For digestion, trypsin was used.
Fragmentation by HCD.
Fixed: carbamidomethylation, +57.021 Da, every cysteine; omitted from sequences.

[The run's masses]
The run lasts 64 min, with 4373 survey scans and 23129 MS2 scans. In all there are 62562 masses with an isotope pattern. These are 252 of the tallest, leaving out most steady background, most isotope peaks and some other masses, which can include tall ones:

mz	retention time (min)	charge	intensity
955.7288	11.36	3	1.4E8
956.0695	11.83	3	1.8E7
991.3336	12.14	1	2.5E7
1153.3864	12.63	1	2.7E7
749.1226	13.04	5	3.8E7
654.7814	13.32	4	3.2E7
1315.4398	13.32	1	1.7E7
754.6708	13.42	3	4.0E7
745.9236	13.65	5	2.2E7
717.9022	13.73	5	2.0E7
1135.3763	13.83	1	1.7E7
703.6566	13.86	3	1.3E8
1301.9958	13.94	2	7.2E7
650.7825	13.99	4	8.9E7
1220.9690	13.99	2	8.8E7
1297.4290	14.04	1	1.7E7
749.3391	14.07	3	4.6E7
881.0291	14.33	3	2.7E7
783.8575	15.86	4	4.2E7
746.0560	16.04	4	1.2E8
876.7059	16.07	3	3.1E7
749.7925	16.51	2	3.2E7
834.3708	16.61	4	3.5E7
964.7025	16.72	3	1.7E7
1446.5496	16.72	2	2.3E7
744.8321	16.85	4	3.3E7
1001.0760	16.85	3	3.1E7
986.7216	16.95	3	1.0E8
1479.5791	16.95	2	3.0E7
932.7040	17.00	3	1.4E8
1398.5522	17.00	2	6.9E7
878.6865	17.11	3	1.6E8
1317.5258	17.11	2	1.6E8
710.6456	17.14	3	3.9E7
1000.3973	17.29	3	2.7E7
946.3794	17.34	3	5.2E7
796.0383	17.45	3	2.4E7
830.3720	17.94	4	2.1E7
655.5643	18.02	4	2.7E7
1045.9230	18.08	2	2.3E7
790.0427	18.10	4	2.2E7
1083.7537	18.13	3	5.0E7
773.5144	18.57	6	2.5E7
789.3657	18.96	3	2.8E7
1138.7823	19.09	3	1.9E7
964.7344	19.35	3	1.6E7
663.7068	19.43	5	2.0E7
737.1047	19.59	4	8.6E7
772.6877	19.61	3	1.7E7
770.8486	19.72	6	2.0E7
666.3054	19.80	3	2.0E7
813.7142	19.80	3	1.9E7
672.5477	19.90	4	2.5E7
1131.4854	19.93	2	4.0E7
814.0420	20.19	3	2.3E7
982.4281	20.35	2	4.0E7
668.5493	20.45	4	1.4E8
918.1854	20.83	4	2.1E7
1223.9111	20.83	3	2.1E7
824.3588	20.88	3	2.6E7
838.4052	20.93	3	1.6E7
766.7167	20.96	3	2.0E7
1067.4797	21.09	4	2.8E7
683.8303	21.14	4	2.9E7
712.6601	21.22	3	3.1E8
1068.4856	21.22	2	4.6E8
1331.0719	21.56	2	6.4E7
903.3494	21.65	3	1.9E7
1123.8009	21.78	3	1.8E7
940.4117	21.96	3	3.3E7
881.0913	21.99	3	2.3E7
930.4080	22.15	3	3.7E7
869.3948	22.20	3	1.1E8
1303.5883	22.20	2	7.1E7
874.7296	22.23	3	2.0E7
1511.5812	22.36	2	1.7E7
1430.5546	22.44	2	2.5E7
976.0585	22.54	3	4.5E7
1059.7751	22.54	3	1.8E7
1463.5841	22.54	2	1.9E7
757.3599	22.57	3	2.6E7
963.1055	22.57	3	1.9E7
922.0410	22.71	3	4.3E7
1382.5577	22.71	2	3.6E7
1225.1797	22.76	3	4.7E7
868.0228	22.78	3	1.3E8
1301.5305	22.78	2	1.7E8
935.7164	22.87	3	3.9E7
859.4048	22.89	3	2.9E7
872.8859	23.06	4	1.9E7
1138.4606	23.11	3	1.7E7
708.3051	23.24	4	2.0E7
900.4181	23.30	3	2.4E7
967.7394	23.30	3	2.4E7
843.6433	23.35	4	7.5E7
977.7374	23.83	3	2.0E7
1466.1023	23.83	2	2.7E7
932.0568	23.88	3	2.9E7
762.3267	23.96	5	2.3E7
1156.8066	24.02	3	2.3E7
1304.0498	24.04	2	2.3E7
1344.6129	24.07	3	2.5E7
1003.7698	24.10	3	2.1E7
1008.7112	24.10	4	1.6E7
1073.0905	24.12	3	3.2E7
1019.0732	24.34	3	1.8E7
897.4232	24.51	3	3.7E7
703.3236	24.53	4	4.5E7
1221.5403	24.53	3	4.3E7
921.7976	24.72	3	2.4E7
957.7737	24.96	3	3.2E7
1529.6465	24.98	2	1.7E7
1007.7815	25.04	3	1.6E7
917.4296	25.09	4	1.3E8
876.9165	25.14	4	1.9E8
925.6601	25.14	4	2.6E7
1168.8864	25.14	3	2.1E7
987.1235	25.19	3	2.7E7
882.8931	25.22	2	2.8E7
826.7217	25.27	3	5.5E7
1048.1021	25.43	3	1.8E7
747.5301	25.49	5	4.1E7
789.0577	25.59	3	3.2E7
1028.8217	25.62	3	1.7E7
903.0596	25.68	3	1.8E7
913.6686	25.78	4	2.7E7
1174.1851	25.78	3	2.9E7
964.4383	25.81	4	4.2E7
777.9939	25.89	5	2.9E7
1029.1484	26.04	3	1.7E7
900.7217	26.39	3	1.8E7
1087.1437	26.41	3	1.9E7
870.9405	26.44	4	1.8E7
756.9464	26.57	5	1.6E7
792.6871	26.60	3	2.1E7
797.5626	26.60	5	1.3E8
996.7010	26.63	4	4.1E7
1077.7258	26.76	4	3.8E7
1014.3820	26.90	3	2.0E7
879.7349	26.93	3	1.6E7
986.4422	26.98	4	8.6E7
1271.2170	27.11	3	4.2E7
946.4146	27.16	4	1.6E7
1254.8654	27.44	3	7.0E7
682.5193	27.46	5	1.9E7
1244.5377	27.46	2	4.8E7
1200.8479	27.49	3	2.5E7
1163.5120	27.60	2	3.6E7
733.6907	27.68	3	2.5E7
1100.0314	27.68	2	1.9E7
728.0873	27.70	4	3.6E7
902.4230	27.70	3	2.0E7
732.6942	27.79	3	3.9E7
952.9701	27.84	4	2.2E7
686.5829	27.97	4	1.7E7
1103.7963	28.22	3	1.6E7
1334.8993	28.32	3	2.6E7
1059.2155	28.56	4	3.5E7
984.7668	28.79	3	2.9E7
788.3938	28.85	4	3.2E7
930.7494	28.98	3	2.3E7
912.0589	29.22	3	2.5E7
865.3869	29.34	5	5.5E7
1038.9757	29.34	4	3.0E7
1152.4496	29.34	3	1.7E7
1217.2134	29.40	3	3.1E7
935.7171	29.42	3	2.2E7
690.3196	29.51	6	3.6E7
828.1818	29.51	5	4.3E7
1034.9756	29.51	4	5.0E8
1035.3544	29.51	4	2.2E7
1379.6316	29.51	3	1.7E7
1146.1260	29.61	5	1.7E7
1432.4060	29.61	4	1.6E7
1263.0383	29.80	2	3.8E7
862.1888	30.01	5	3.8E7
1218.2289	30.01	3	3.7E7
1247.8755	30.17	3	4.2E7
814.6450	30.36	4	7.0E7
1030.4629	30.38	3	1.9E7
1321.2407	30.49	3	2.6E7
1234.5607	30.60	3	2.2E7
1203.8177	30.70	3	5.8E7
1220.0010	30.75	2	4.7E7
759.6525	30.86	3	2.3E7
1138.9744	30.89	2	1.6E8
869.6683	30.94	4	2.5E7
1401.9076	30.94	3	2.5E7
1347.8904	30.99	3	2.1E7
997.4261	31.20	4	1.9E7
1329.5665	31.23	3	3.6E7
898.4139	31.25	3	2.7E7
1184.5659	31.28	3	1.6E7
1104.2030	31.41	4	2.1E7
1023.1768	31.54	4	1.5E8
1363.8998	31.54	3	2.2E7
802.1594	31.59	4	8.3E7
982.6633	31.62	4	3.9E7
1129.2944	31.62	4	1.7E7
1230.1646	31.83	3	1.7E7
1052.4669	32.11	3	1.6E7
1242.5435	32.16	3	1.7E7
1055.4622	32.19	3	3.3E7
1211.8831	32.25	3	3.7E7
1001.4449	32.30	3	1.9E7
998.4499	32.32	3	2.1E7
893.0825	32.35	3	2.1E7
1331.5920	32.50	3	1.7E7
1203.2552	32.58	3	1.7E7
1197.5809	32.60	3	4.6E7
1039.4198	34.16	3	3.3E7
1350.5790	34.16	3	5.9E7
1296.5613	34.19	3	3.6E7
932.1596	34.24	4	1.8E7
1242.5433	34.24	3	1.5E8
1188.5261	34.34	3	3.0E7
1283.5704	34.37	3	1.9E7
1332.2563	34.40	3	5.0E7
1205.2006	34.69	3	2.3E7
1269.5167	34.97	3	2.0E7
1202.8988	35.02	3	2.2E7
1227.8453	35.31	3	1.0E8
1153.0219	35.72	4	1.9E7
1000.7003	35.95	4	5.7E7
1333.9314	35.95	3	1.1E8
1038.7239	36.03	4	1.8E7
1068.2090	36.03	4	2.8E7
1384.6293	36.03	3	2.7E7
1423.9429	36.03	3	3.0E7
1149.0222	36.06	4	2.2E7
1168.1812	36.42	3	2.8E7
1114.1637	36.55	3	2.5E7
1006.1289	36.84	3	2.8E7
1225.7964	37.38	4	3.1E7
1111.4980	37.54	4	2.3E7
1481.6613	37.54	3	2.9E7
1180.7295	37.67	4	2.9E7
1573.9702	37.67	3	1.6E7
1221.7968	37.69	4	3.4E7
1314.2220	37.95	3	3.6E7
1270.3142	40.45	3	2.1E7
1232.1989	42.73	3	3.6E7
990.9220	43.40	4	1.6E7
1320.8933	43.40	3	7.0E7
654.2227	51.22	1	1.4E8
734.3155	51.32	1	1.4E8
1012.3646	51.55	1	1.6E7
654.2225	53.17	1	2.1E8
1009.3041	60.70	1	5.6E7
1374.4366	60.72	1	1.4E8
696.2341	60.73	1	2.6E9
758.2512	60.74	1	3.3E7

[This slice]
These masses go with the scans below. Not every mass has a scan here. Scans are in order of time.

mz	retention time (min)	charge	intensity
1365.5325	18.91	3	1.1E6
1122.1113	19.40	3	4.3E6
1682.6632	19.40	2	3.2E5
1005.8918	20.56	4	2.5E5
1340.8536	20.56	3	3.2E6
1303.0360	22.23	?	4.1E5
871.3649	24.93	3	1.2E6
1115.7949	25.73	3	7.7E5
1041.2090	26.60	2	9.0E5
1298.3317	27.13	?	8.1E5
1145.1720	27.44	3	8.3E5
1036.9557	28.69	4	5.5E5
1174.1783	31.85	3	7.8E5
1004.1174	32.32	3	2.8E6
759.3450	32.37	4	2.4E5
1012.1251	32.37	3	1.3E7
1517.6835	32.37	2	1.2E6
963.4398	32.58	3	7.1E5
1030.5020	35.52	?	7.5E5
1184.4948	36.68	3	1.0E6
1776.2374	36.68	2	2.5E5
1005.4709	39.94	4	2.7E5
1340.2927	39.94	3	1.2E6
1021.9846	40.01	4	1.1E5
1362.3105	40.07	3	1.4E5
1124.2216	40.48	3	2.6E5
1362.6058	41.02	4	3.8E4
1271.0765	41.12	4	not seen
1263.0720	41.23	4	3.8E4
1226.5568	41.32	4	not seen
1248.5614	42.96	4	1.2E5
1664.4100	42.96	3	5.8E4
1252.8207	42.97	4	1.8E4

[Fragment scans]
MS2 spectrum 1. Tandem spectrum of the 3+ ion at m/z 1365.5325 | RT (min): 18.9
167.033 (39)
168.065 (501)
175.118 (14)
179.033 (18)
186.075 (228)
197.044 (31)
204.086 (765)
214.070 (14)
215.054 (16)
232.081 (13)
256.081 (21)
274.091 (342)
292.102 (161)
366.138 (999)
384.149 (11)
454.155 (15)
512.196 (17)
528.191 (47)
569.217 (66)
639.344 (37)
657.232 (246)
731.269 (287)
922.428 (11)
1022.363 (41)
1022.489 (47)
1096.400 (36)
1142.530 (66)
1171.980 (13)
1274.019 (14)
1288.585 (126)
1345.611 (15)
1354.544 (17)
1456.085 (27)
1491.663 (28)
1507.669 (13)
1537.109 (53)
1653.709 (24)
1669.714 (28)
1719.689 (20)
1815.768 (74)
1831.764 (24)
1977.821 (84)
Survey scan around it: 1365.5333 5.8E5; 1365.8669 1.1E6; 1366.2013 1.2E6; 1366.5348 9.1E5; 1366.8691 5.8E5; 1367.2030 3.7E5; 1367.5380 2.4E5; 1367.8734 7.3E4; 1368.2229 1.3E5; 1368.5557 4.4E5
Assigned peaks:
y1 +R 175.118
y5 639.344
b4-H2O 384.149
ox HexNAc-2H2O 168.065
ox HexNAc-H2O 186.075
ox HexNAc 204.086
ox NeuAc-H2O 274.091
ox NeuAc 292.102
ox HexHexNAc 366.138
ox HexHexNAcFuc 512.196
ox Hex2HexNAc 528.191
ox HexHexNAcNeuAc 657.232
Y1 1142.530
Y1+Fuc 1288.585
Y2 1345.611
Y2+Fuc 1491.663
Y3 1507.669
Y4 1669.714
Y5 1831.764
Best hit: ANDTSYIR with an N-glycan of about 3155 Da, composition not settled
Confidence: 90%

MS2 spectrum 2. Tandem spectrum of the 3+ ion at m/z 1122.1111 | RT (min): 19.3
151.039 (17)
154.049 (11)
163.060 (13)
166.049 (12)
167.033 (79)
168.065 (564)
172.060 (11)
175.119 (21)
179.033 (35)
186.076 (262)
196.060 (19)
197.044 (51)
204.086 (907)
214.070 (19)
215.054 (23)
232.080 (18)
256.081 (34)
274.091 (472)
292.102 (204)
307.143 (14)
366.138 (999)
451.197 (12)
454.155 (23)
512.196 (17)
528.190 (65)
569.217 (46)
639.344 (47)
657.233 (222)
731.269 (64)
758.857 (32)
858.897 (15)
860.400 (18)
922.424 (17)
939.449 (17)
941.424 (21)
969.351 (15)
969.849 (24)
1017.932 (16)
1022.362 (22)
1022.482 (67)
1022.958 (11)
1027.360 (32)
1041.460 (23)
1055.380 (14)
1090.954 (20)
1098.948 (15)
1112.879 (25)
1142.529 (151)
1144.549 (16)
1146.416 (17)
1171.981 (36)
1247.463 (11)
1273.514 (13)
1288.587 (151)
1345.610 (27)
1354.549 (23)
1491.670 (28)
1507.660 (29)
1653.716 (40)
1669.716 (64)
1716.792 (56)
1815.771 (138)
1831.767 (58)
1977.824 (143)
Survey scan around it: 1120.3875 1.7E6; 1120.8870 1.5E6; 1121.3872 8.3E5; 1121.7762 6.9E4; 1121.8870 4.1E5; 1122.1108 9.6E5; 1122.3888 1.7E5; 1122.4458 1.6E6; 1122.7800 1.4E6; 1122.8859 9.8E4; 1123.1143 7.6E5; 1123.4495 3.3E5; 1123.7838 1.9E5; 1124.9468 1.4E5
Assigned peaks:
y1 +R 175.119
y5 639.344
ox HexNAc-2H2O 168.065
ox HexNAc-H2O 186.076
ox HexNAc 204.086
ox NeuAc-H2O 274.091
ox NeuAc 292.102
ox HexHexNAc 366.138
ox HexHexNAcFuc 512.196
ox Hex2HexNAc 528.190
ox HexHexNAcNeuAc 657.233
Y0 939.449
Y1 1142.529
Y1+Fuc 1288.587
Y2 1345.610
Y2+Fuc 1491.670
Y3 1507.660
Y4 1669.716
Y5 1831.767
Best hit: AN[Glycan:HexNAc5Hex6Fuc1NeuAc1]DTSYIR
Confidence: 90%

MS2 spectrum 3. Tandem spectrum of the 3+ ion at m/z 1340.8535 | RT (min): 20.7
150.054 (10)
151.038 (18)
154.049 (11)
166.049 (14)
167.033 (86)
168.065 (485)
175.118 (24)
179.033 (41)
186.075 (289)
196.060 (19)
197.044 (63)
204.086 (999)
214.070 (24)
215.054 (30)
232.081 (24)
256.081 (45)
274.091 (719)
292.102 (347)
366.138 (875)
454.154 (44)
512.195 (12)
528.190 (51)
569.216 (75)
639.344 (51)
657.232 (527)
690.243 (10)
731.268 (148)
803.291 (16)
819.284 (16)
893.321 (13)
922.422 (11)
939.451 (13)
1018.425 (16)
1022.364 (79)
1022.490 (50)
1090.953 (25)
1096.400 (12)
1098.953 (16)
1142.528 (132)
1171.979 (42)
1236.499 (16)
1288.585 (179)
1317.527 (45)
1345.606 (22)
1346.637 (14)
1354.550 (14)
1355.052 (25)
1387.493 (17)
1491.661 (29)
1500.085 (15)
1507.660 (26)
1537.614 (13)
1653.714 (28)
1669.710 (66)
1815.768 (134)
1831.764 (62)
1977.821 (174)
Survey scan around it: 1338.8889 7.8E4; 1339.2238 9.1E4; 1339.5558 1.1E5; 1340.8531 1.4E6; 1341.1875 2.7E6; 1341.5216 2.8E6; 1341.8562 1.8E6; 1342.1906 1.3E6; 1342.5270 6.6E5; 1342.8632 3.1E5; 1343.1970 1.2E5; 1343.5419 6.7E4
Assigned peaks:
y1 +R 175.118
y5 639.344
ox HexNAc-2H2O 168.065
ox HexNAc-H2O 186.075
ox HexNAc 204.086
ox NeuAc-H2O 274.091
ox NeuAc 292.102
ox HexHexNAc 366.138
ox HexHexNAcFuc 512.195
ox Hex2HexNAc 528.190
ox HexHexNAcNeuAc 657.232
Y0 939.451
Y1 1142.528
Y1+Fuc 1288.585
Y2 1345.606
Y2+Fuc 1491.661
Y3 1507.660
Y4 1669.710
Y5 1831.764
Best hit: AN[Glycan:HexNAc6Hex7Fuc1NeuAc2]DTSYIR
Confidence: 90%

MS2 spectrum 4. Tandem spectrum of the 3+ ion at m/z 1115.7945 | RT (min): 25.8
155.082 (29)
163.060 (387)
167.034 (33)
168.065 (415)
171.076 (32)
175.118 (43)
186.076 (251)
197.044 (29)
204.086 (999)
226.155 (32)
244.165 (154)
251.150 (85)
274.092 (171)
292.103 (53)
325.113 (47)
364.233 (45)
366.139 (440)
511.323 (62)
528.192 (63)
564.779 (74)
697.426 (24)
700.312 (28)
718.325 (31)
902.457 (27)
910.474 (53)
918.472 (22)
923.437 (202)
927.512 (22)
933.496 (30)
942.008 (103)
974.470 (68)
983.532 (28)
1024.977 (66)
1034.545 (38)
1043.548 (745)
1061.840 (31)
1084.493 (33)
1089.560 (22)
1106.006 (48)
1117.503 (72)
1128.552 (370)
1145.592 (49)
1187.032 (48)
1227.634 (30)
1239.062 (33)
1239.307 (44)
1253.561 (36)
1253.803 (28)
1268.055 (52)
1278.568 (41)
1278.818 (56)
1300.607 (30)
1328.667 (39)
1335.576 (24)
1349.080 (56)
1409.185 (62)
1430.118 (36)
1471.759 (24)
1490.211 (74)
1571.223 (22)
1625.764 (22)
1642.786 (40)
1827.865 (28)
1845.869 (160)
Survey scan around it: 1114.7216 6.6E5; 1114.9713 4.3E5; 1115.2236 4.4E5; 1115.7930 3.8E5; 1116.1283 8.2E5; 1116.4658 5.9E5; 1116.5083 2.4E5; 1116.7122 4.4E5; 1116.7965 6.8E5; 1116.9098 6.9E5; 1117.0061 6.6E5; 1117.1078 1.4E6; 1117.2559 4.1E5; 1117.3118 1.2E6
Assigned peaks:
y1 +R 175.118
y7 902.457
y9 +PE 1128.552
y9^2 564.779
y11 +TV 1328.667
ox HexNAc-2H2O 168.065
ox HexNAc-H2O 186.076
ox HexNAc 204.086
ox HexHexNAc 366.139
ox Hex2HexNAc 528.192
Y1^2 923.437
Y2^2 1024.977
Y3^2 1106.006
Y4^2 1187.032
Y5^2 1268.055
Y0 1642.786
Y1 1845.869
Best hit: ENATVPENEEEIIR, glycosylated (about 1703 Da of glycan, composition uncertain)
Confidence: 90%

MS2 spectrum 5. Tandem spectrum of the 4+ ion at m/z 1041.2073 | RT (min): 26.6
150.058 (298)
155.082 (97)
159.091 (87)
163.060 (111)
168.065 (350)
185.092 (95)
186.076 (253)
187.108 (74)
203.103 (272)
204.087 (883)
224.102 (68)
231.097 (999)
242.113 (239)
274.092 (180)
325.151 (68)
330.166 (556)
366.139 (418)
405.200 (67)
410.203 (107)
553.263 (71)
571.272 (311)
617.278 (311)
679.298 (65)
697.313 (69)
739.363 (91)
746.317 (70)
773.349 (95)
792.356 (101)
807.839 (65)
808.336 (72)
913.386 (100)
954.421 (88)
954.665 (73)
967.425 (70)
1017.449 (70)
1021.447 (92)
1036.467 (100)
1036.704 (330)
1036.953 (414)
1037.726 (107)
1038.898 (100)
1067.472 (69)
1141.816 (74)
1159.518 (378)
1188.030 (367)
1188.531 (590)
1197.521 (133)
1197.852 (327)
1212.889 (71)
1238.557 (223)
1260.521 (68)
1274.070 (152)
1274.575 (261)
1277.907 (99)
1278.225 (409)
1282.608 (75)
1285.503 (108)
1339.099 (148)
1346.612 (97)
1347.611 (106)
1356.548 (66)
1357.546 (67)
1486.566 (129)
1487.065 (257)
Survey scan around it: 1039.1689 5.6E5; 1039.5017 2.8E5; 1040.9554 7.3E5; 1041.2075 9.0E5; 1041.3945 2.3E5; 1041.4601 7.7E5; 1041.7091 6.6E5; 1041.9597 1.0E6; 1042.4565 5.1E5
Assigned peaks:
y3 +EEK 405.200
y3^2 203.103
y5 +PD 617.278
y6 +E 746.317
y8 +M[Oxidation]K 1021.447
y11 +PLD 1346.612
y16^2 967.425
y18^2 +TV 1067.472
y20^2 +PS 1159.518
y20^3 773.349
y21^2 +G 1188.030
y21^3 792.356
y22^2 +T 1238.557
y23^2 +A 1274.070
b2 +TE 231.097
b3 +V 330.166
b6 +PGS 571.272
b8 +PA 739.363
y11-CH4SO 1282.608
b6-H2O 553.263
precursor-NH3^4 1036.704
int PG 155.082
int SP 185.092
int PGS-H2O 224.102
int PGS 242.113
int PGSPA 410.203
precursor-NH3^4 iso1 1036.953
y21^2 iso1 1188.531
y23^2 iso1 1274.575
y11 iso1 1347.611
Best hit: TEVPGSPAGTEGNCQEATGPSTVDTQNEPLDM[Oxidation]KEPDEEK selected as M+1
Confidence: 85%
Alternatives: other (confidence 15%)

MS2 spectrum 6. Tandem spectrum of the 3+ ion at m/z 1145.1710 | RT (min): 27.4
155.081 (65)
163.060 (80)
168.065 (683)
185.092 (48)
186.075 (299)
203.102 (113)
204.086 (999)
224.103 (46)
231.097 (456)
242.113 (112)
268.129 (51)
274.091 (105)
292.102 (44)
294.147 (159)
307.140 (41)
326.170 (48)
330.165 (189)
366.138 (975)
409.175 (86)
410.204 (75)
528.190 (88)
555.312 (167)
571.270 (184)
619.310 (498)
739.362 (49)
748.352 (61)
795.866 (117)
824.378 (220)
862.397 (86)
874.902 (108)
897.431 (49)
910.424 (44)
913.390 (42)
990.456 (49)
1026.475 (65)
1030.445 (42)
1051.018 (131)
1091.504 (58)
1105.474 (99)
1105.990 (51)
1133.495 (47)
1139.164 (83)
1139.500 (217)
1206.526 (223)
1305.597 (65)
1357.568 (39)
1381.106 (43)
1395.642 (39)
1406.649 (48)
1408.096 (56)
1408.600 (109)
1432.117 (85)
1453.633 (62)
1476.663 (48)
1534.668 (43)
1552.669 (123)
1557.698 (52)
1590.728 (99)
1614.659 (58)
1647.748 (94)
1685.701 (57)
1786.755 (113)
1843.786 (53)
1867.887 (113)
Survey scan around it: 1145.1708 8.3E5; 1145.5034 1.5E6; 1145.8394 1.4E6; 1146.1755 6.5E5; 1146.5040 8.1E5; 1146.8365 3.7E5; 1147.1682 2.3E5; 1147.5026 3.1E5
Assigned peaks:
y2 +M[Oxidation]K 294.147
y3 +D 409.175
y5 +PL 619.310
y6 +E 748.352
y7 +N 862.397
y8 +Q 990.456
y9 +T 1091.504
y10 +D 1206.526
y11 +V 1305.597
y12 +T 1406.649
y14 +PS 1590.728
y14^2 795.866
y15 +G 1647.748
y15^2 824.378
y16^2 +T 874.902
y17^2 +A 910.424
y27^2 1432.117
y30^2 +PGS 1552.669
b2 +TE 231.097
b3 +V 330.165
b6 +PGS 571.270
b8 +PA 739.362
b10 +GT 897.431
b11 +E 1026.475
b14 +GNC 1357.568
b16 +QE 1614.659
b17 +A 1685.701
b18 +T 1786.755
b19 +G 1843.786
y5-CH4SO 555.312
a2 203.102
precursor-H2O^3 1139.164
precursor-NH3^3 1139.500
int PG 155.081
int SP 185.092
int PGS-H2O 224.103
int PGS 242.113
int EVP 326.170
int PGSPA 410.204
Best hit: TEVPGSPAGTEGNCQEATGPSTVDTQNEPLDM[Oxidation]K
Confidence: 99%

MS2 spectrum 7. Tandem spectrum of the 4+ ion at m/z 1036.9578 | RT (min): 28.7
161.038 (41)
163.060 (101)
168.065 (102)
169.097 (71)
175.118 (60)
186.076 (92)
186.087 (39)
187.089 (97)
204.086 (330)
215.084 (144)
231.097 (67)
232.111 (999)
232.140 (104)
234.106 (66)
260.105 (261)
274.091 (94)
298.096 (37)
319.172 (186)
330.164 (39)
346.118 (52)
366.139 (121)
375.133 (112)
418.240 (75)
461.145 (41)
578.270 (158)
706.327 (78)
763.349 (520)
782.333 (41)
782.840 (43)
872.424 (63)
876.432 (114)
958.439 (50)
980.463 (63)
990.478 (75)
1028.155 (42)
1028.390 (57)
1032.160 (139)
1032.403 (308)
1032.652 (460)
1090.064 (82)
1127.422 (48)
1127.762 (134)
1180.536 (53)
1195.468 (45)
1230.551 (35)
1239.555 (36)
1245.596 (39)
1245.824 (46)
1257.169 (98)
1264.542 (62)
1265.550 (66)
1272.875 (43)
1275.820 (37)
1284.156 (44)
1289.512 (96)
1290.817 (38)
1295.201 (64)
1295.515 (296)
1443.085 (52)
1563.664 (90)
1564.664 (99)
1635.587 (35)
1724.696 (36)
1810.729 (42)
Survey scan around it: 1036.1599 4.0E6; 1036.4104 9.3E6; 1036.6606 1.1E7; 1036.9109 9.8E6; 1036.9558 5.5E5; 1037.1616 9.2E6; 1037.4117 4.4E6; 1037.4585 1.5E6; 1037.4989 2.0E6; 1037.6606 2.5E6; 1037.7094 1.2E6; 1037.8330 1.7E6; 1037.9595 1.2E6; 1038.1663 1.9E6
Against scan 6, this peptide measures about 711.31 Da heavier. The peaks in common include that scan's b2 and b3. Shifted by that mass, divided by the ion's charge: that scan's y16^2 to 1230.551 (y22^2 here).
Assigned peaks:
y22^2 1230.551
b2 +TE 231.097
b3 +V 330.164
Best hit: TEVPGSPAGTEGNCQEATGPSTVDTQNEPLDMKEPDEEK
Confidence: 60%
Alternatives: other (confidence 40%)
Looks chimeric with: CVDGQCICHEGFTGLDCGQHSCPSDCNNLGQCVSGR (4+, m/z 1036.16): y1 175.118, y2 232.140, b2 260.105, y3 319.172, b3 375.133, y4 418.240, y5 578.270, y6 706.327, y7 763.349, y8 876.432, y9 990.478, y14 1563.664, y16 1810.729

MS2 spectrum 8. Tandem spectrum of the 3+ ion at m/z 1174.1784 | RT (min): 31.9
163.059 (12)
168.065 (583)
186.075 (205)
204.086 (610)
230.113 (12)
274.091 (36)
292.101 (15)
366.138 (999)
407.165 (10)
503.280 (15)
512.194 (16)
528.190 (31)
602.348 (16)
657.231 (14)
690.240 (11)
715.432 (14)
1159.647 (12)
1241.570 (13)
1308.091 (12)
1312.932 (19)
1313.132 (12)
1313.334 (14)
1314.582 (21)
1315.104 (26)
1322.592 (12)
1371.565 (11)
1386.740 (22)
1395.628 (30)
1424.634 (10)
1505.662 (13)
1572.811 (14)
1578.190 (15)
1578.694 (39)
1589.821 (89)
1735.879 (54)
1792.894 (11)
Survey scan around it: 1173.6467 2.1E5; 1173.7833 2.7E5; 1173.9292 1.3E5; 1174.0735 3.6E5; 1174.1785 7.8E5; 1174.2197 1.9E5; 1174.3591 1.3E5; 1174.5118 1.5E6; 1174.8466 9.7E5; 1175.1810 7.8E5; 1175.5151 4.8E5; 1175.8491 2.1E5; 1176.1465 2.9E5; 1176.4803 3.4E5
Assigned peaks:
y4 503.280
y5 +V 602.348
y6 +L 715.432
ox HexNAc-2H2O 168.065
ox HexNAc-H2O 186.075
ox HexNAc 204.086
ox HexHexNAc 366.138
ox HexHexNAcFuc 512.194
ox Hex2HexNAc 528.190
Y0 1386.740
Y1 1589.821
Y1+Fuc 1735.879
Y2 1792.894
Best hit: EVNDTLLVNELK, glycosylated (about 2134 Da of glycan, composition uncertain)
Confidence: 90%

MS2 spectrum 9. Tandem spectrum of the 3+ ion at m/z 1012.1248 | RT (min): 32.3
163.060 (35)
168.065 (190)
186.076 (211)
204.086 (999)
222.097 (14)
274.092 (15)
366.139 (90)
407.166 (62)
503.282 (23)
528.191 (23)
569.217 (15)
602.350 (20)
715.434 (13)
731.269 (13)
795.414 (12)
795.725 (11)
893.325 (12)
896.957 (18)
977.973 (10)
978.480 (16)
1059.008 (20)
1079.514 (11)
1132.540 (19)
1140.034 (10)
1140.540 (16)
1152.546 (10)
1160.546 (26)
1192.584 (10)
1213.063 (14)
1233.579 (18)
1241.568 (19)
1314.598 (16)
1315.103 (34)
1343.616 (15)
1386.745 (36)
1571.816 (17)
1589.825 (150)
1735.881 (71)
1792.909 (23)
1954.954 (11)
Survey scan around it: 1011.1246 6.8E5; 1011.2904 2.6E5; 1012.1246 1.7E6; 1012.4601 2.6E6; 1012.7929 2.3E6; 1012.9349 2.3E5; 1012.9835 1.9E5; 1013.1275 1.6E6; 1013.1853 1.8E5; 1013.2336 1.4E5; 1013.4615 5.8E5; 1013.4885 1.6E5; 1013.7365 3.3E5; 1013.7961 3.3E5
Assigned peaks:
y4 503.282
y5 +V 602.350
y6 +L 715.434
ox HexNAc-2H2O 168.065
ox HexNAc-H2O 186.076
ox HexNAc 204.086
ox HexHexNAc 366.139
ox Hex2HexNAc 528.191
Y1^2 795.414
Y2^2 896.957
Y3^2 977.973
Y4^2 1059.008
Y5^2 1140.034
Y0 1386.745
Y1 1589.825
Y1+Fuc 1735.881
Y2 1792.909
Y3 1954.954
Y3^2 iso1 978.480
Y5^2 iso1 1140.540
Best hit: EVN[Glycan:HexNAc5Hex3Fuc1]DTLLVNELK
Confidence: 90%

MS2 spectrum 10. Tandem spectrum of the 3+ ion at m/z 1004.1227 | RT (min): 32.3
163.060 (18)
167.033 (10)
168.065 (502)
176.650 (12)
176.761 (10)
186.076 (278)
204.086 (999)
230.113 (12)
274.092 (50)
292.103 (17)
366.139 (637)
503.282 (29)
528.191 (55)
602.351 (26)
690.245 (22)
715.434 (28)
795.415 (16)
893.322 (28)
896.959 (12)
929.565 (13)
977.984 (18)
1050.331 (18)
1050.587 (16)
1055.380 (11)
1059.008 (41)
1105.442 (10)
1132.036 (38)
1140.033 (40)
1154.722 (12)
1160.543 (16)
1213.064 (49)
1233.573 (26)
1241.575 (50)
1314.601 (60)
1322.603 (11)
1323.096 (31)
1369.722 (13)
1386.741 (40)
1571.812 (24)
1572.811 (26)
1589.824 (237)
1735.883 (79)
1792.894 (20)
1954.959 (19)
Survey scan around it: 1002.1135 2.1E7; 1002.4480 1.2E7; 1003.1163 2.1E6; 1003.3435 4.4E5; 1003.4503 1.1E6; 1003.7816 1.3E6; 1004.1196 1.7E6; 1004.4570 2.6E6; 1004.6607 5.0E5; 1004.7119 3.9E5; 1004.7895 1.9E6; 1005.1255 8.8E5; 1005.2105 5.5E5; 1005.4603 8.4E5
Assigned peaks:
y4 503.282
y5 +V 602.351
y6 +L 715.434
y8 +TL 929.565
ox HexNAc-2H2O 168.065
ox HexNAc-H2O 186.076
ox HexNAc 204.086
ox HexHexNAc 366.139
ox Hex2HexNAc 528.191
Y1^2 795.415
Y2^2 896.959
Y3^2 977.984
Y4^2 1059.008
Y5^2 1140.033
Y0 1386.741
Y1 1589.824
Y2 1792.894
Y3 1954.959
Best hit: EVNDTLLVNELK carrying about 1623 Da of N-glycan of unsettled composition, taking the precursor as the M+1 isotope peak
Confidence: 90%

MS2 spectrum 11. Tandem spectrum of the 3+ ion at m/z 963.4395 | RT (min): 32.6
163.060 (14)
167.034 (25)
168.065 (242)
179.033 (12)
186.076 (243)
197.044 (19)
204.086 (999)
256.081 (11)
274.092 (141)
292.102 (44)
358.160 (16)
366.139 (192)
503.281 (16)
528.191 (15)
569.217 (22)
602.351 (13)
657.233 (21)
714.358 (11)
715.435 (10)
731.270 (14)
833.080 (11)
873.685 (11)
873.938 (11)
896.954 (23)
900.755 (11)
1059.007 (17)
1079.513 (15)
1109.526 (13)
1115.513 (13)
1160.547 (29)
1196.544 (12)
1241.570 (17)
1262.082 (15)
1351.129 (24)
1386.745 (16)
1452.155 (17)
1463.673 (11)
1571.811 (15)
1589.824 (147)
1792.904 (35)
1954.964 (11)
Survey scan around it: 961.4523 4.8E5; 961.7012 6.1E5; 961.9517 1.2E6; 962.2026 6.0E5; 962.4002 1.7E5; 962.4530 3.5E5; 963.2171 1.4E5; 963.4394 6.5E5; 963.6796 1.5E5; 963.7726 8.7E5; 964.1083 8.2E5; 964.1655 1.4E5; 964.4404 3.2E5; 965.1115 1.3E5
Assigned peaks:
y4 503.281
y5 +V 602.351
y6 +L 715.435
b10-H2O 1109.526
ox HexNAc-2H2O 168.065
ox HexNAc-H2O 186.076
ox HexNAc 204.086
ox HexHexNAc 366.139
ox Hex2HexNAc 528.191
Y2^2 896.954
Y4^2 1059.007
Y0 1386.745
Y1 1589.824
Y2 1792.904
Y3 1954.964
Best hit: EVNDTLLVNELK with an N-glycan of about 1502 Da, composition not settled
Confidence: 90%

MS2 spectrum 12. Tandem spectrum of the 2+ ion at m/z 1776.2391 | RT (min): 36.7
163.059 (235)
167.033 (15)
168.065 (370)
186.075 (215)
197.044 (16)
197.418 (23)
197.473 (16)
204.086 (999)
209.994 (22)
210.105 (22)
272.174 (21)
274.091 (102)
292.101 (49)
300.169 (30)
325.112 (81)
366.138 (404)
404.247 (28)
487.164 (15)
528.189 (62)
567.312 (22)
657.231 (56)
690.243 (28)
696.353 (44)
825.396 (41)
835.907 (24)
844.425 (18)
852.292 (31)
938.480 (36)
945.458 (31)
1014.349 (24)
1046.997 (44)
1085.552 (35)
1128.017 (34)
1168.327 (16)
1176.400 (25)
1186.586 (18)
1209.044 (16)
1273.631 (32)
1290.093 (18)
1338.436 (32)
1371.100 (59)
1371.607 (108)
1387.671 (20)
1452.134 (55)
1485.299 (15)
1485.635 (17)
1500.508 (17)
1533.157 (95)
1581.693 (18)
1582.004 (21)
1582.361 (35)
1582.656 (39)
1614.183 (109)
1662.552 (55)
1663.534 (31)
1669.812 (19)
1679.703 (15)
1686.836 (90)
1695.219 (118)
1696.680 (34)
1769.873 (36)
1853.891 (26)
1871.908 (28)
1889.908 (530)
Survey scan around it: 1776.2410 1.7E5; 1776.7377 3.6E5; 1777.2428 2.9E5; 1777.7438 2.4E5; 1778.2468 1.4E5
Assigned peaks:
y4 404.247
y5 +Y 567.312
y6 +E 696.353
y7 +E 825.396
y8 +L 938.480
y9 +F 1085.552
y10 +T 1186.586
y11 +S 1273.631
y12 +N 1387.671
b2 +LW 300.169
b7-H2O 844.425
a2 272.174
ox HexNAc-2H2O 168.065
ox HexNAc-H2O 186.075
ox HexNAc 204.086
ox HexHexNAc 366.138
ox Hex2HexNAc 528.189
Y1^2 945.458
Y2^2 1046.997
Y3^2 1128.017
Y4^2 1209.044
Y0 1686.836
Y1 1889.908
Best hit: LWNSTFLEEYSAVK, glycosylated (about 1865 Da of glycan, composition uncertain)
Confidence: 90%

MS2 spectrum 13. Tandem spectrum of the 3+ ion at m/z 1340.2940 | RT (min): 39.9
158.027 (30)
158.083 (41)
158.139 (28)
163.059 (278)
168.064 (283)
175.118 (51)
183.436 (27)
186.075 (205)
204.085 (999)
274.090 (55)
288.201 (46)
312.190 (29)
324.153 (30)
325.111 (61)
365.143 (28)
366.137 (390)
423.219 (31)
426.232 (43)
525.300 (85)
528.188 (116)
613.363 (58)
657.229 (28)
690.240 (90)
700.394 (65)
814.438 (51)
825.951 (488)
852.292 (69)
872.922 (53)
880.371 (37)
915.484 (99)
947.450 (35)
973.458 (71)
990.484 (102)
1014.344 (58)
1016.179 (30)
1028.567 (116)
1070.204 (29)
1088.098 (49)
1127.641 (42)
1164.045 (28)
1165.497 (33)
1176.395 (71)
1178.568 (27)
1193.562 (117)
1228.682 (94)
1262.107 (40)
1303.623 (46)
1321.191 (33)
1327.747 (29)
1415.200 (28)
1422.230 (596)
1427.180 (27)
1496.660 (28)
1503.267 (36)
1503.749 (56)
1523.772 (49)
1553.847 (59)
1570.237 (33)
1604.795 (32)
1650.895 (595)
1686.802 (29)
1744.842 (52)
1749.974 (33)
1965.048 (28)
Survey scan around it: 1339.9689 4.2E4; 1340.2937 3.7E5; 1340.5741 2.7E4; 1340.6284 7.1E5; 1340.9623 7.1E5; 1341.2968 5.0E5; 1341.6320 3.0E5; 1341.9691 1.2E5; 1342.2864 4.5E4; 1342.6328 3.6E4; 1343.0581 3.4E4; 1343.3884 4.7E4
Assigned peaks:
y1 +R 175.118
y2 +L 288.201
y5 +PVE 613.363
y6 +S 700.394
y7 +N 814.438
y8 +T 915.484
y9 +L 1028.567
y10 +V 1127.641
y11 +T 1228.682
y12 +V 1327.747
y14 +PE 1553.847
y15 +P 1650.895
y15^2 825.951
y16 +V 1749.974
y18 +TN 1965.048
y20^2 +PI 1088.098
b3 +SNY 365.143
b9 990.484
b9-NH3 973.458
ox HexNAc-2H2O 168.064
ox HexNAc-H2O 186.075
ox HexNAc 204.085
ox HexHexNAc 366.137
ox Hex2HexNAc 528.188
Y2^3 1016.179
Y3^3 1070.204
Y1^2 1422.230
Y2^2 1523.772
Y3^2 1604.795
int TPI 312.190
int PPE 324.153
int VPPE 423.219
int PITN 426.232
int PITNV 525.300
Best hit: SNYTPITNVPPEVTVLTNSPVELR plus an N-glycan near 1378 Da; its composition is open
Confidence: 90%

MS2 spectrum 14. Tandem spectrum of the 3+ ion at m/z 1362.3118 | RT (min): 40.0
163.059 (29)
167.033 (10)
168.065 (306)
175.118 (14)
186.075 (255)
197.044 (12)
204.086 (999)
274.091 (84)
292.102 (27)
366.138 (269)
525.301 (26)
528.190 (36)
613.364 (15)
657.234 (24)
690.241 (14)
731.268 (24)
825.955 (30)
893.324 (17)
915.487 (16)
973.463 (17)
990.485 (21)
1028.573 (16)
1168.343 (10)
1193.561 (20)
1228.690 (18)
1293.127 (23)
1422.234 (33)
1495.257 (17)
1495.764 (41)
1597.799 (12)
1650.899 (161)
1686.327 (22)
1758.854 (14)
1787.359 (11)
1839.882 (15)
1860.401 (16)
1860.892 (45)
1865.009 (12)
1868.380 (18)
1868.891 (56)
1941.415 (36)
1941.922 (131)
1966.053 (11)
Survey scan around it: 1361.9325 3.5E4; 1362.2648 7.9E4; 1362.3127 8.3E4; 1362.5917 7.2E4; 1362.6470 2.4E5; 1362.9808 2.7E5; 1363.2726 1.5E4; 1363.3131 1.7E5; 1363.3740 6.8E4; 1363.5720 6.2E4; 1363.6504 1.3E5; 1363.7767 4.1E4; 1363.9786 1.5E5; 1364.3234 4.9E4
Assigned peaks:
y1 +R 175.118
y5 613.364
y8 +TNS 915.487
y9 +L 1028.573
y11 +TV 1228.690
y15 1650.899
y15^2 825.955
b9 990.485
b9-NH3 973.463
ox HexNAc-2H2O 168.065
ox HexNAc-H2O 186.075
ox HexNAc 204.086
ox HexHexNAc 366.138
ox Hex2HexNAc 528.190
Y1^2 1422.234
Y1+Fuc^2 1495.257
int PITNV 525.301
Y1+Fuc^2 iso1 1495.764
Best hit: SNYTPITNVPPEVTVLTNSPVELR plus an N-glycan near 1445 Da; its composition is open
Confidence: 90%

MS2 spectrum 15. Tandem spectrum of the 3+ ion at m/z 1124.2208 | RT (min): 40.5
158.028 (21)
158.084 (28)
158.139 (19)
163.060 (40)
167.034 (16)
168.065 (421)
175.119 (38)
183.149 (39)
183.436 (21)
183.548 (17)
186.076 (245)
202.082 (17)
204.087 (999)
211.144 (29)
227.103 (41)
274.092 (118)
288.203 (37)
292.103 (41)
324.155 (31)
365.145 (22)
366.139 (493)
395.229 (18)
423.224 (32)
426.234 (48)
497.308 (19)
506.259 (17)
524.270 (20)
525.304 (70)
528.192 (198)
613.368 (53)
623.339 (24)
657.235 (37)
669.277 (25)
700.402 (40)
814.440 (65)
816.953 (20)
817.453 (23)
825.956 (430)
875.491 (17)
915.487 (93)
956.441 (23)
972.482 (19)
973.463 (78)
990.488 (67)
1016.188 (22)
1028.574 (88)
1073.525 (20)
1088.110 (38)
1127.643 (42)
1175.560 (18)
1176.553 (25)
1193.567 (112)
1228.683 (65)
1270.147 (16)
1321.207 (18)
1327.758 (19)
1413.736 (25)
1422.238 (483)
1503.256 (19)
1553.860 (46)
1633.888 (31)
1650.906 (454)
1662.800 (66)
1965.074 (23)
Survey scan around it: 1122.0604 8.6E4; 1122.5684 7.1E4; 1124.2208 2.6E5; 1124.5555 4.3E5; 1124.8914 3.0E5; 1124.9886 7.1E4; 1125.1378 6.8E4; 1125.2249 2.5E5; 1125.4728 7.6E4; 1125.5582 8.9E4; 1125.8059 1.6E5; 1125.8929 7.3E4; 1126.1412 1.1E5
Assigned peaks:
y1 +R 175.119
y2 +L 288.203
y5 +PVE 613.368
y6 +S 700.402
y7 +N 814.440
y8 +T 915.487
y9 +L 1028.574
y10 +V 1127.643
y11 +T 1228.683
y12 +V 1327.758
y14 +PE 1553.860
y15 +P 1650.906
y15^2 825.956
y16^2 +V 875.491
y18 +TN 1965.074
y20^2 +PI 1088.110
b2 +SN 202.082
b3 +Y 365.145
b9 990.488
y15-NH3 1633.888
y15-H2O^2 816.953
b9-H2O 972.482
b9-NH3 973.463
ox HexNAc-2H2O 168.065
ox HexNAc-H2O 186.076
ox HexNAc 204.087
ox HexHexNAc 366.139
ox Hex2HexNAc 528.192
Y2^3 1016.188
Y1^2 1422.238
int PI-CO 183.149
int PI 211.144
int PE 227.103
int PPE 324.155
int VPPE 423.224
int PITN 426.234
int PPEVT 524.270
int PITNV 525.304
int PPEVTV 623.339
y15-H2O^2 iso1 817.453
Best hit: SNYTPITNVPPEVTVLTNSPVELR carrying about 730 Da of N-glycan of unsettled composition
Confidence: 90%

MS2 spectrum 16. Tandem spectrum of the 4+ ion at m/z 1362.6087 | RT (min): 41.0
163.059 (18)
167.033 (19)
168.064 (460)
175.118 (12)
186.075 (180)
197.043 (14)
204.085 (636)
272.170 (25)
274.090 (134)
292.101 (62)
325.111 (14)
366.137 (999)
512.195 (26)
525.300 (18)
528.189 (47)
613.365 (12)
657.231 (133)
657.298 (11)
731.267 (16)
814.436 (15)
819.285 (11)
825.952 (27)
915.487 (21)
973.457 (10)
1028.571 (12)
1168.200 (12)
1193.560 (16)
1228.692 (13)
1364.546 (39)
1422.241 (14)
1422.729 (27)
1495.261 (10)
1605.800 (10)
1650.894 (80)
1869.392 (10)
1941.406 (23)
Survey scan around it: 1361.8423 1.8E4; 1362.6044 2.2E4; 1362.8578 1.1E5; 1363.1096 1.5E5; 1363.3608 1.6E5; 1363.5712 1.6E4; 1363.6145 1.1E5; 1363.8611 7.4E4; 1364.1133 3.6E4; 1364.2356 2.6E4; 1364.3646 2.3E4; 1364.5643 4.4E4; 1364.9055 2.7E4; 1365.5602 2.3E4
Assigned peaks:
y1 +R 175.118
y5 613.365
y7 +NS 814.436
y8 +T 915.487
y9 +L 1028.571
y11 +TV 1228.692
y15 1650.894
y15^2 825.952
b9-NH3 973.457
ox HexNAc-2H2O 168.064
ox HexNAc-H2O 186.075
ox HexNAc 204.085
ox HexHexNAc 366.137
ox HexHexNAcFuc 512.195
ox Hex2HexNAc 528.189
Y1^2 1422.241
Y1+Fuc^2 1495.261
int PITNV 525.300
Best hit: SNYTPITNVPPEVTVLTNSPVELR, glycosylated (about 2807 Da of glycan, composition uncertain)
Confidence: 90%

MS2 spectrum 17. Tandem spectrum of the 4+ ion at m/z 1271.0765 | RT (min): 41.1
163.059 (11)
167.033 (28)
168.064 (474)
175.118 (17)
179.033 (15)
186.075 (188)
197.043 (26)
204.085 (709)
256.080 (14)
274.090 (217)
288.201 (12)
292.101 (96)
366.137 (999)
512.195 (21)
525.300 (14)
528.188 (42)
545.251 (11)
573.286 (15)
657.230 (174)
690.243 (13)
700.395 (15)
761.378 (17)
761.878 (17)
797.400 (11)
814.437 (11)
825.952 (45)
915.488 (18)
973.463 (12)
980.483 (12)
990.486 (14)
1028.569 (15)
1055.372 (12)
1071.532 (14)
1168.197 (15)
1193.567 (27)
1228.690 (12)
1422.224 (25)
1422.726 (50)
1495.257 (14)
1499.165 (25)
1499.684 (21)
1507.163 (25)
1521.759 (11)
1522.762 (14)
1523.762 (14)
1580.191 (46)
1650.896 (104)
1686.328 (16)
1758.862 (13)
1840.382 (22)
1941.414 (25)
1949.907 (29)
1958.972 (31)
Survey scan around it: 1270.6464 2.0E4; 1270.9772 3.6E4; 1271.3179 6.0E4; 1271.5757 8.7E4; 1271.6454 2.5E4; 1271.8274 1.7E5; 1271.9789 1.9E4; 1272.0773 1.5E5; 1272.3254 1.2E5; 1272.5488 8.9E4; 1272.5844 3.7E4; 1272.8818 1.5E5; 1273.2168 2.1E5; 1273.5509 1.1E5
Assigned peaks:
y1 +R 175.118
y2 +L 288.201
y6 700.395
y7 +N 814.437
y8 +T 915.488
y9 +L 1028.569
y11 +TV 1228.690
y15 1650.896
y15^2 825.952
b9 990.486
b9-NH3 973.463
ox HexNAc-2H2O 168.064
ox HexNAc-H2O 186.075
ox HexNAc 204.085
ox NeuAc-H2O 274.090
ox NeuAc 292.101
ox HexHexNAc 366.137
ox Hex2HexNAc 528.188
ox HexHexNAcNeuAc 657.230
Y1^2 1422.224
Y2^2 1523.762
int PITNV 525.300
Y1^2 iso1 1422.726
Best hit: SNYTPITNVPPEVTVLTNSPVELR carrying about 2441 Da of N-glycan of unsettled composition
Confidence: 90%

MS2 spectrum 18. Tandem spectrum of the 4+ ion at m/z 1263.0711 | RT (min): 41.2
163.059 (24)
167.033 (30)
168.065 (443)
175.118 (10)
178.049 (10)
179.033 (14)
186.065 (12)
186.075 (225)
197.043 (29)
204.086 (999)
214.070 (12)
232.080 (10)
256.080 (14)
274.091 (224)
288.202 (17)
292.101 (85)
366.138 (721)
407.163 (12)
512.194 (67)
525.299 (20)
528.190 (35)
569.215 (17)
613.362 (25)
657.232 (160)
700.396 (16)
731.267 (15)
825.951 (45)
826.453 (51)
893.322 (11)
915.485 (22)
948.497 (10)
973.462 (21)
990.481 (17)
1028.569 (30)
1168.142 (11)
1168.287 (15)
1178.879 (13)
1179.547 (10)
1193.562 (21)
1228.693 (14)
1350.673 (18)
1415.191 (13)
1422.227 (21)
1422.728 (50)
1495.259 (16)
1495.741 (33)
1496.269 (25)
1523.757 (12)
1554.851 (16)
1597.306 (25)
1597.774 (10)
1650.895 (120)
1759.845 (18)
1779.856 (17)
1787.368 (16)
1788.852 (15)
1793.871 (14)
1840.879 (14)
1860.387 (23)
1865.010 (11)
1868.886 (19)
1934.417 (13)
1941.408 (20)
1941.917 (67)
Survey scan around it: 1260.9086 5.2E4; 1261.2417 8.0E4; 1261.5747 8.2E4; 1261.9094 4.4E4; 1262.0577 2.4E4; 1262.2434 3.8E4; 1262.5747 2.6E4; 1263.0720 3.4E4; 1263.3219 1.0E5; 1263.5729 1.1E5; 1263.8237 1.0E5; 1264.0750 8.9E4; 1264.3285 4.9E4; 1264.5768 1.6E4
Assigned peaks:
y1 +R 175.118
y2 +L 288.202
y5 +PVE 613.362
y6 +S 700.396
y8 +TN 915.485
y9 +L 1028.569
y11 +TV 1228.693
y15 1650.895
y15^2 825.951
b9 990.481
b9-NH3 973.462
b14-H2O 1495.741
ox HexNAc-2H2O 168.065
ox HexNAc-H2O 186.075
ox HexNAc 204.086
ox NeuAc-H2O 274.091
ox NeuAc 292.101
ox HexHexNAc 366.138
ox HexHexNAcFuc 512.194
ox Hex2HexNAc 528.190
ox HexHexNAcNeuAc 657.232
Y1^3 948.497
Y1^2 1422.227
Y1+Fuc^2 1495.259
Y2^2 1523.757
int PITNV 525.299
y15^2 iso1 826.453
Y1^2 iso1 1422.728
Best hit: SNYTPITNVPPEVTVLTNSPVELR with an N-glycan of about 2409 Da, composition not settled
Confidence: 90%

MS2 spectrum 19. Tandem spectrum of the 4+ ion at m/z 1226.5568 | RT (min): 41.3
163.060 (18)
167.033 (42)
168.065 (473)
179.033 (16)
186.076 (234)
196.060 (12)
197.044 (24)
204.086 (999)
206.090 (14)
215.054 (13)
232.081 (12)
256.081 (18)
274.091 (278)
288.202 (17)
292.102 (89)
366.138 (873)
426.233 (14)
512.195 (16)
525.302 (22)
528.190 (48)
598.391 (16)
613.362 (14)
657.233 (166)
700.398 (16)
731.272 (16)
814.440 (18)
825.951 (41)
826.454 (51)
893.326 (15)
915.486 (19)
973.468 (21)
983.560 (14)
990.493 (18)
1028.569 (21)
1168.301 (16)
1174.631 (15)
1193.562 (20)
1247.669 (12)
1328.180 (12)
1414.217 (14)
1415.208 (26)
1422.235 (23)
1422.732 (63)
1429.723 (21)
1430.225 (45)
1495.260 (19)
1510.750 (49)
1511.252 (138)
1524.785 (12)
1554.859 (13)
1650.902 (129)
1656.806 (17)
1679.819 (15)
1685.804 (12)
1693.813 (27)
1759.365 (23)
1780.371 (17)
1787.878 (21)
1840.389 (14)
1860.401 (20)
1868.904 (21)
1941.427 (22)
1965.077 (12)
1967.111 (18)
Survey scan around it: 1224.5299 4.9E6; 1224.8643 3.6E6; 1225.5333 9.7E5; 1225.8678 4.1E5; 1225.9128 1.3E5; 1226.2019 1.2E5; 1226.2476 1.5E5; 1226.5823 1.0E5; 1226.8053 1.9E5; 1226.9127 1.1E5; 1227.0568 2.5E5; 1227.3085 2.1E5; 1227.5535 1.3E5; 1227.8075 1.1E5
Assigned peaks:
y2 +LR 288.202
y5 +PVE 613.362
y6 +S 700.398
y7 +N 814.440
y8 +T 915.486
y9 +L 1028.569
y15 1650.902
y15^2 825.951
y18 +TNV 1965.077
b9 990.493
b9-NH3 973.468
ox HexNAc-2H2O 168.065
ox HexNAc-H2O 186.076
ox HexNAc 204.086
ox NeuAc-H2O 274.091
ox NeuAc 292.102
ox HexHexNAc 366.138
ox HexHexNAcFuc 512.195
ox Hex2HexNAc 528.190
ox HexHexNAcNeuAc 657.233
Y1^2 1422.235
Y1+Fuc^2 1495.260
int PITN 426.233
int PITNV 525.302
y15^2 iso1 826.454
Y1^2 iso1 1422.732
Best hit: SN[Glycan:HexNAc5Hex5Fuc1NeuAc1]YTPITNVPPEVTVLTNSPVELR
Confidence: 90%

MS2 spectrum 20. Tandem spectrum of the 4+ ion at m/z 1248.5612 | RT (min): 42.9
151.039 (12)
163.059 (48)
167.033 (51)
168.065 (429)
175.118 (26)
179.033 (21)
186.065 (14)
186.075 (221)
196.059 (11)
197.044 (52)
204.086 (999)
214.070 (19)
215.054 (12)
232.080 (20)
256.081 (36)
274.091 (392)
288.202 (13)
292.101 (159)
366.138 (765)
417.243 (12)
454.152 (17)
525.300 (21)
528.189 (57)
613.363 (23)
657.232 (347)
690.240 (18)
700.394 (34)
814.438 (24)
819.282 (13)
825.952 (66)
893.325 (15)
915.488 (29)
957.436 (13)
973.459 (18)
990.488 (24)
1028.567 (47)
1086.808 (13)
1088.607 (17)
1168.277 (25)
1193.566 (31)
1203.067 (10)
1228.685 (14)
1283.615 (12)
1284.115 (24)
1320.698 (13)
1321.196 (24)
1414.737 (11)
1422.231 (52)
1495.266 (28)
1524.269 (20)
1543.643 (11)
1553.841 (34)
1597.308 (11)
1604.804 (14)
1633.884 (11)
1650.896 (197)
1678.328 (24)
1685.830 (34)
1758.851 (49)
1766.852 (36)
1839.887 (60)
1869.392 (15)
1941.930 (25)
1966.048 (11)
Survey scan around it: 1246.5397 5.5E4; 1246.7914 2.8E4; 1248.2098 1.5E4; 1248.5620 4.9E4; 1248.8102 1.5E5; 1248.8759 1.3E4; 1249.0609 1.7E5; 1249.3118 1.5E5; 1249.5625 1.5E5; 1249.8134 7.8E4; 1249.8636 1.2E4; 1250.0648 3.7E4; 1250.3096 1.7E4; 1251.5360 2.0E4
Assigned peaks:
y1 +R 175.118
y2 +L 288.202
y3 +E 417.243
y5 +PV 613.363
y6 +S 700.394
y7 +N 814.438
y8 +T 915.488
y9 +L 1028.567
y11 +TV 1228.685
y14 +PEV 1553.841
y15 +P 1650.896
y15^2 825.952
b9 990.488
y15-NH3 1633.884
b9-NH3 973.459
ox HexNAc-2H2O 168.065
ox HexNAc-H2O 186.075
ox HexNAc 204.086
ox NeuAc-H2O 274.091
ox NeuAc 292.101
ox HexHexNAc 366.138
ox Hex2HexNAc 528.189
ox HexHexNAcNeuAc 657.232
Y0^2 1320.698
Y1^2 1422.231
Y1+Fuc^2 1495.266
Y3^2 1604.804
Y4^2 1685.830
Y5^2 1766.852
int PITNV 525.300
Y0^2 iso1 1321.196
Best hit: SN[Glycan:HexNAc4Hex5Fuc1NeuAc2]YTPITNVPPEVTVLTNSPVELR
Confidence: 90%

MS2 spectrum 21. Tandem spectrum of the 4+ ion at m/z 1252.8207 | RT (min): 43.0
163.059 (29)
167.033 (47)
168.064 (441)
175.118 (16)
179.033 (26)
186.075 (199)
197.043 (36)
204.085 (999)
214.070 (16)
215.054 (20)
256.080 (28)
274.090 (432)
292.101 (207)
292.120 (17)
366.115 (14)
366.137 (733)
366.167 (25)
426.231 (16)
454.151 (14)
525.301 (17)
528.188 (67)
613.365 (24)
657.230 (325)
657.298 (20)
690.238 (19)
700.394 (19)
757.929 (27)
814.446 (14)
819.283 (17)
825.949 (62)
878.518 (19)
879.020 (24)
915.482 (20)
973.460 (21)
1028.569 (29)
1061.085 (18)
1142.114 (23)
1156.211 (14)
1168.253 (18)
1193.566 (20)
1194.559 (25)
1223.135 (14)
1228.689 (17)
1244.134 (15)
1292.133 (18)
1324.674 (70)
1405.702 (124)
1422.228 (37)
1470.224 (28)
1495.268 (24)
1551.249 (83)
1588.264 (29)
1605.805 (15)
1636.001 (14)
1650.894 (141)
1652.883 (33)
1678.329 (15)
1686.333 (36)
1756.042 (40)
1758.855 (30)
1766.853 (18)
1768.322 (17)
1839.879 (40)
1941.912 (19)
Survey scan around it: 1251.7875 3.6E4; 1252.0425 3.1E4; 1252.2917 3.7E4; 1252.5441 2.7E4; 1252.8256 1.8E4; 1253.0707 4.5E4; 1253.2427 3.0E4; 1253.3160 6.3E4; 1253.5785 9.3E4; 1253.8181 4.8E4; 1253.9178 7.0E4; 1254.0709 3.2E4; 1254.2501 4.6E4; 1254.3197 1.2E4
Assigned peaks:
y1 +R 175.118
y5 613.365
y6 +S 700.394
y7 +N 814.446
y8 +T 915.482
y9 +L 1028.569
y11 +TV 1228.689
y15 1650.894
y15^2 825.949
b9-NH3 973.460
ox HexNAc-2H2O 168.064
ox HexNAc-H2O 186.075
ox HexNAc 204.085
ox NeuAc-H2O 274.090
ox NeuAc 292.101
ox HexHexNAc 366.137
ox Hex2HexNAc 528.188
ox HexHexNAcNeuAc 657.230
Y1^2 1422.228
Y1+Fuc^2 1495.268
Y5^2 1766.853
int PITN 426.231
int PITNV 525.301
Best hit: SNYTPITNVPPEVTVLTNSPVELR, glycosylated (about 2368 Da of glycan, composition uncertain)
Confidence: 90%

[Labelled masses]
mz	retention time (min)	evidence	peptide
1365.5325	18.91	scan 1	ANDTSYIR carrying about 3155 Da of N-glycan of unsettled composition
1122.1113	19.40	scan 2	AN[Glycan:HexNAc5Hex6Fuc1NeuAc1]DTSYIR
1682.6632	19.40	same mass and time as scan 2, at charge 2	AN[Glycan:HexNAc5Hex6Fuc1NeuAc1]DTSYIR
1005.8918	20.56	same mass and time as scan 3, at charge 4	AN[Glycan:HexNAc6Hex7Fuc1NeuAc2]DTSYIR
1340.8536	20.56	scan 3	AN[Glycan:HexNAc6Hex7Fuc1NeuAc2]DTSYIR
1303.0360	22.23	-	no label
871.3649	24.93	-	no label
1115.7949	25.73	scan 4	ENATVPENEEEIIR carrying about 1703 Da of N-glycan of unsettled composition
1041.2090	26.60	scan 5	TEVPGSPAGTEGNCQEATGPSTVDTQNEPLDM[Oxidation]KEPDEEK selected as M+1
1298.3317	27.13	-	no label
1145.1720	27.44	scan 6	TEVPGSPAGTEGNCQEATGPSTVDTQNEPLDM[Oxidation]K
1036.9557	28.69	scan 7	TEVPGSPAGTEGNCQEATGPSTVDTQNEPLDMKEPDEEK (uncertain)
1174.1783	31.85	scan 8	EVNDTLLVNELK carrying about 2134 Da of N-glycan of unsettled composition
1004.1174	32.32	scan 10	EVNDTLLVNELK carrying about 1623 Da of N-glycan of unsettled composition, taking the precursor as the M+1 isotope peak
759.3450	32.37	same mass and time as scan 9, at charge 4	EVN[Glycan:HexNAc5Hex3Fuc1]DTLLVNELK
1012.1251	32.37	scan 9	EVN[Glycan:HexNAc5Hex3Fuc1]DTLLVNELK
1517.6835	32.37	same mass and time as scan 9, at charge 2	EVN[Glycan:HexNAc5Hex3Fuc1]DTLLVNELK
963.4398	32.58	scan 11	EVNDTLLVNELK carrying about 1502 Da of N-glycan of unsettled composition
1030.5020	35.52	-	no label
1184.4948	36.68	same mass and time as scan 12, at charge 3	LWNSTFLEEYSAVK plus an N-glycan near 1865 Da; its composition is open
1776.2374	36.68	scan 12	LWNSTFLEEYSAVK carrying about 1865 Da of N-glycan of unsettled composition
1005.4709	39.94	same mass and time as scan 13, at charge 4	SNYTPITNVPPEVTVLTNSPVELR with an N-glycan of about 1378 Da, composition not settled
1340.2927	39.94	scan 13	SNYTPITNVPPEVTVLTNSPVELR, glycosylated (about 1378 Da of glycan, composition uncertain)
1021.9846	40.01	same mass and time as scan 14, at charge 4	SNYTPITNVPPEVTVLTNSPVELR with an N-glycan of about 1445 Da, composition not settled
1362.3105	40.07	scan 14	SNYTPITNVPPEVTVLTNSPVELR, glycosylated (about 1445 Da of glycan, composition uncertain)
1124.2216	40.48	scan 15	SNYTPITNVPPEVTVLTNSPVELR with an N-glycan of about 730 Da, composition not settled
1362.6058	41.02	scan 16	SNYTPITNVPPEVTVLTNSPVELR plus an N-glycan near 2807 Da; its composition is open
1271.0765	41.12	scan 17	SNYTPITNVPPEVTVLTNSPVELR plus an N-glycan near 2441 Da; its composition is open
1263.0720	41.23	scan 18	SNYTPITNVPPEVTVLTNSPVELR carrying about 2409 Da of N-glycan of unsettled composition
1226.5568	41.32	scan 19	SN[Glycan:HexNAc5Hex5Fuc1NeuAc1]YTPITNVPPEVTVLTNSPVELR
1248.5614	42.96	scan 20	SN[Glycan:HexNAc4Hex5Fuc1NeuAc2]YTPITNVPPEVTVLTNSPVELR
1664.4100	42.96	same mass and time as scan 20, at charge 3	SN[Glycan:HexNAc4Hex5Fuc1NeuAc2]YTPITNVPPEVTVLTNSPVELR
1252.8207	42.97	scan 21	SNYTPITNVPPEVTVLTNSPVELR carrying about 2368 Da of N-glycan of unsettled composition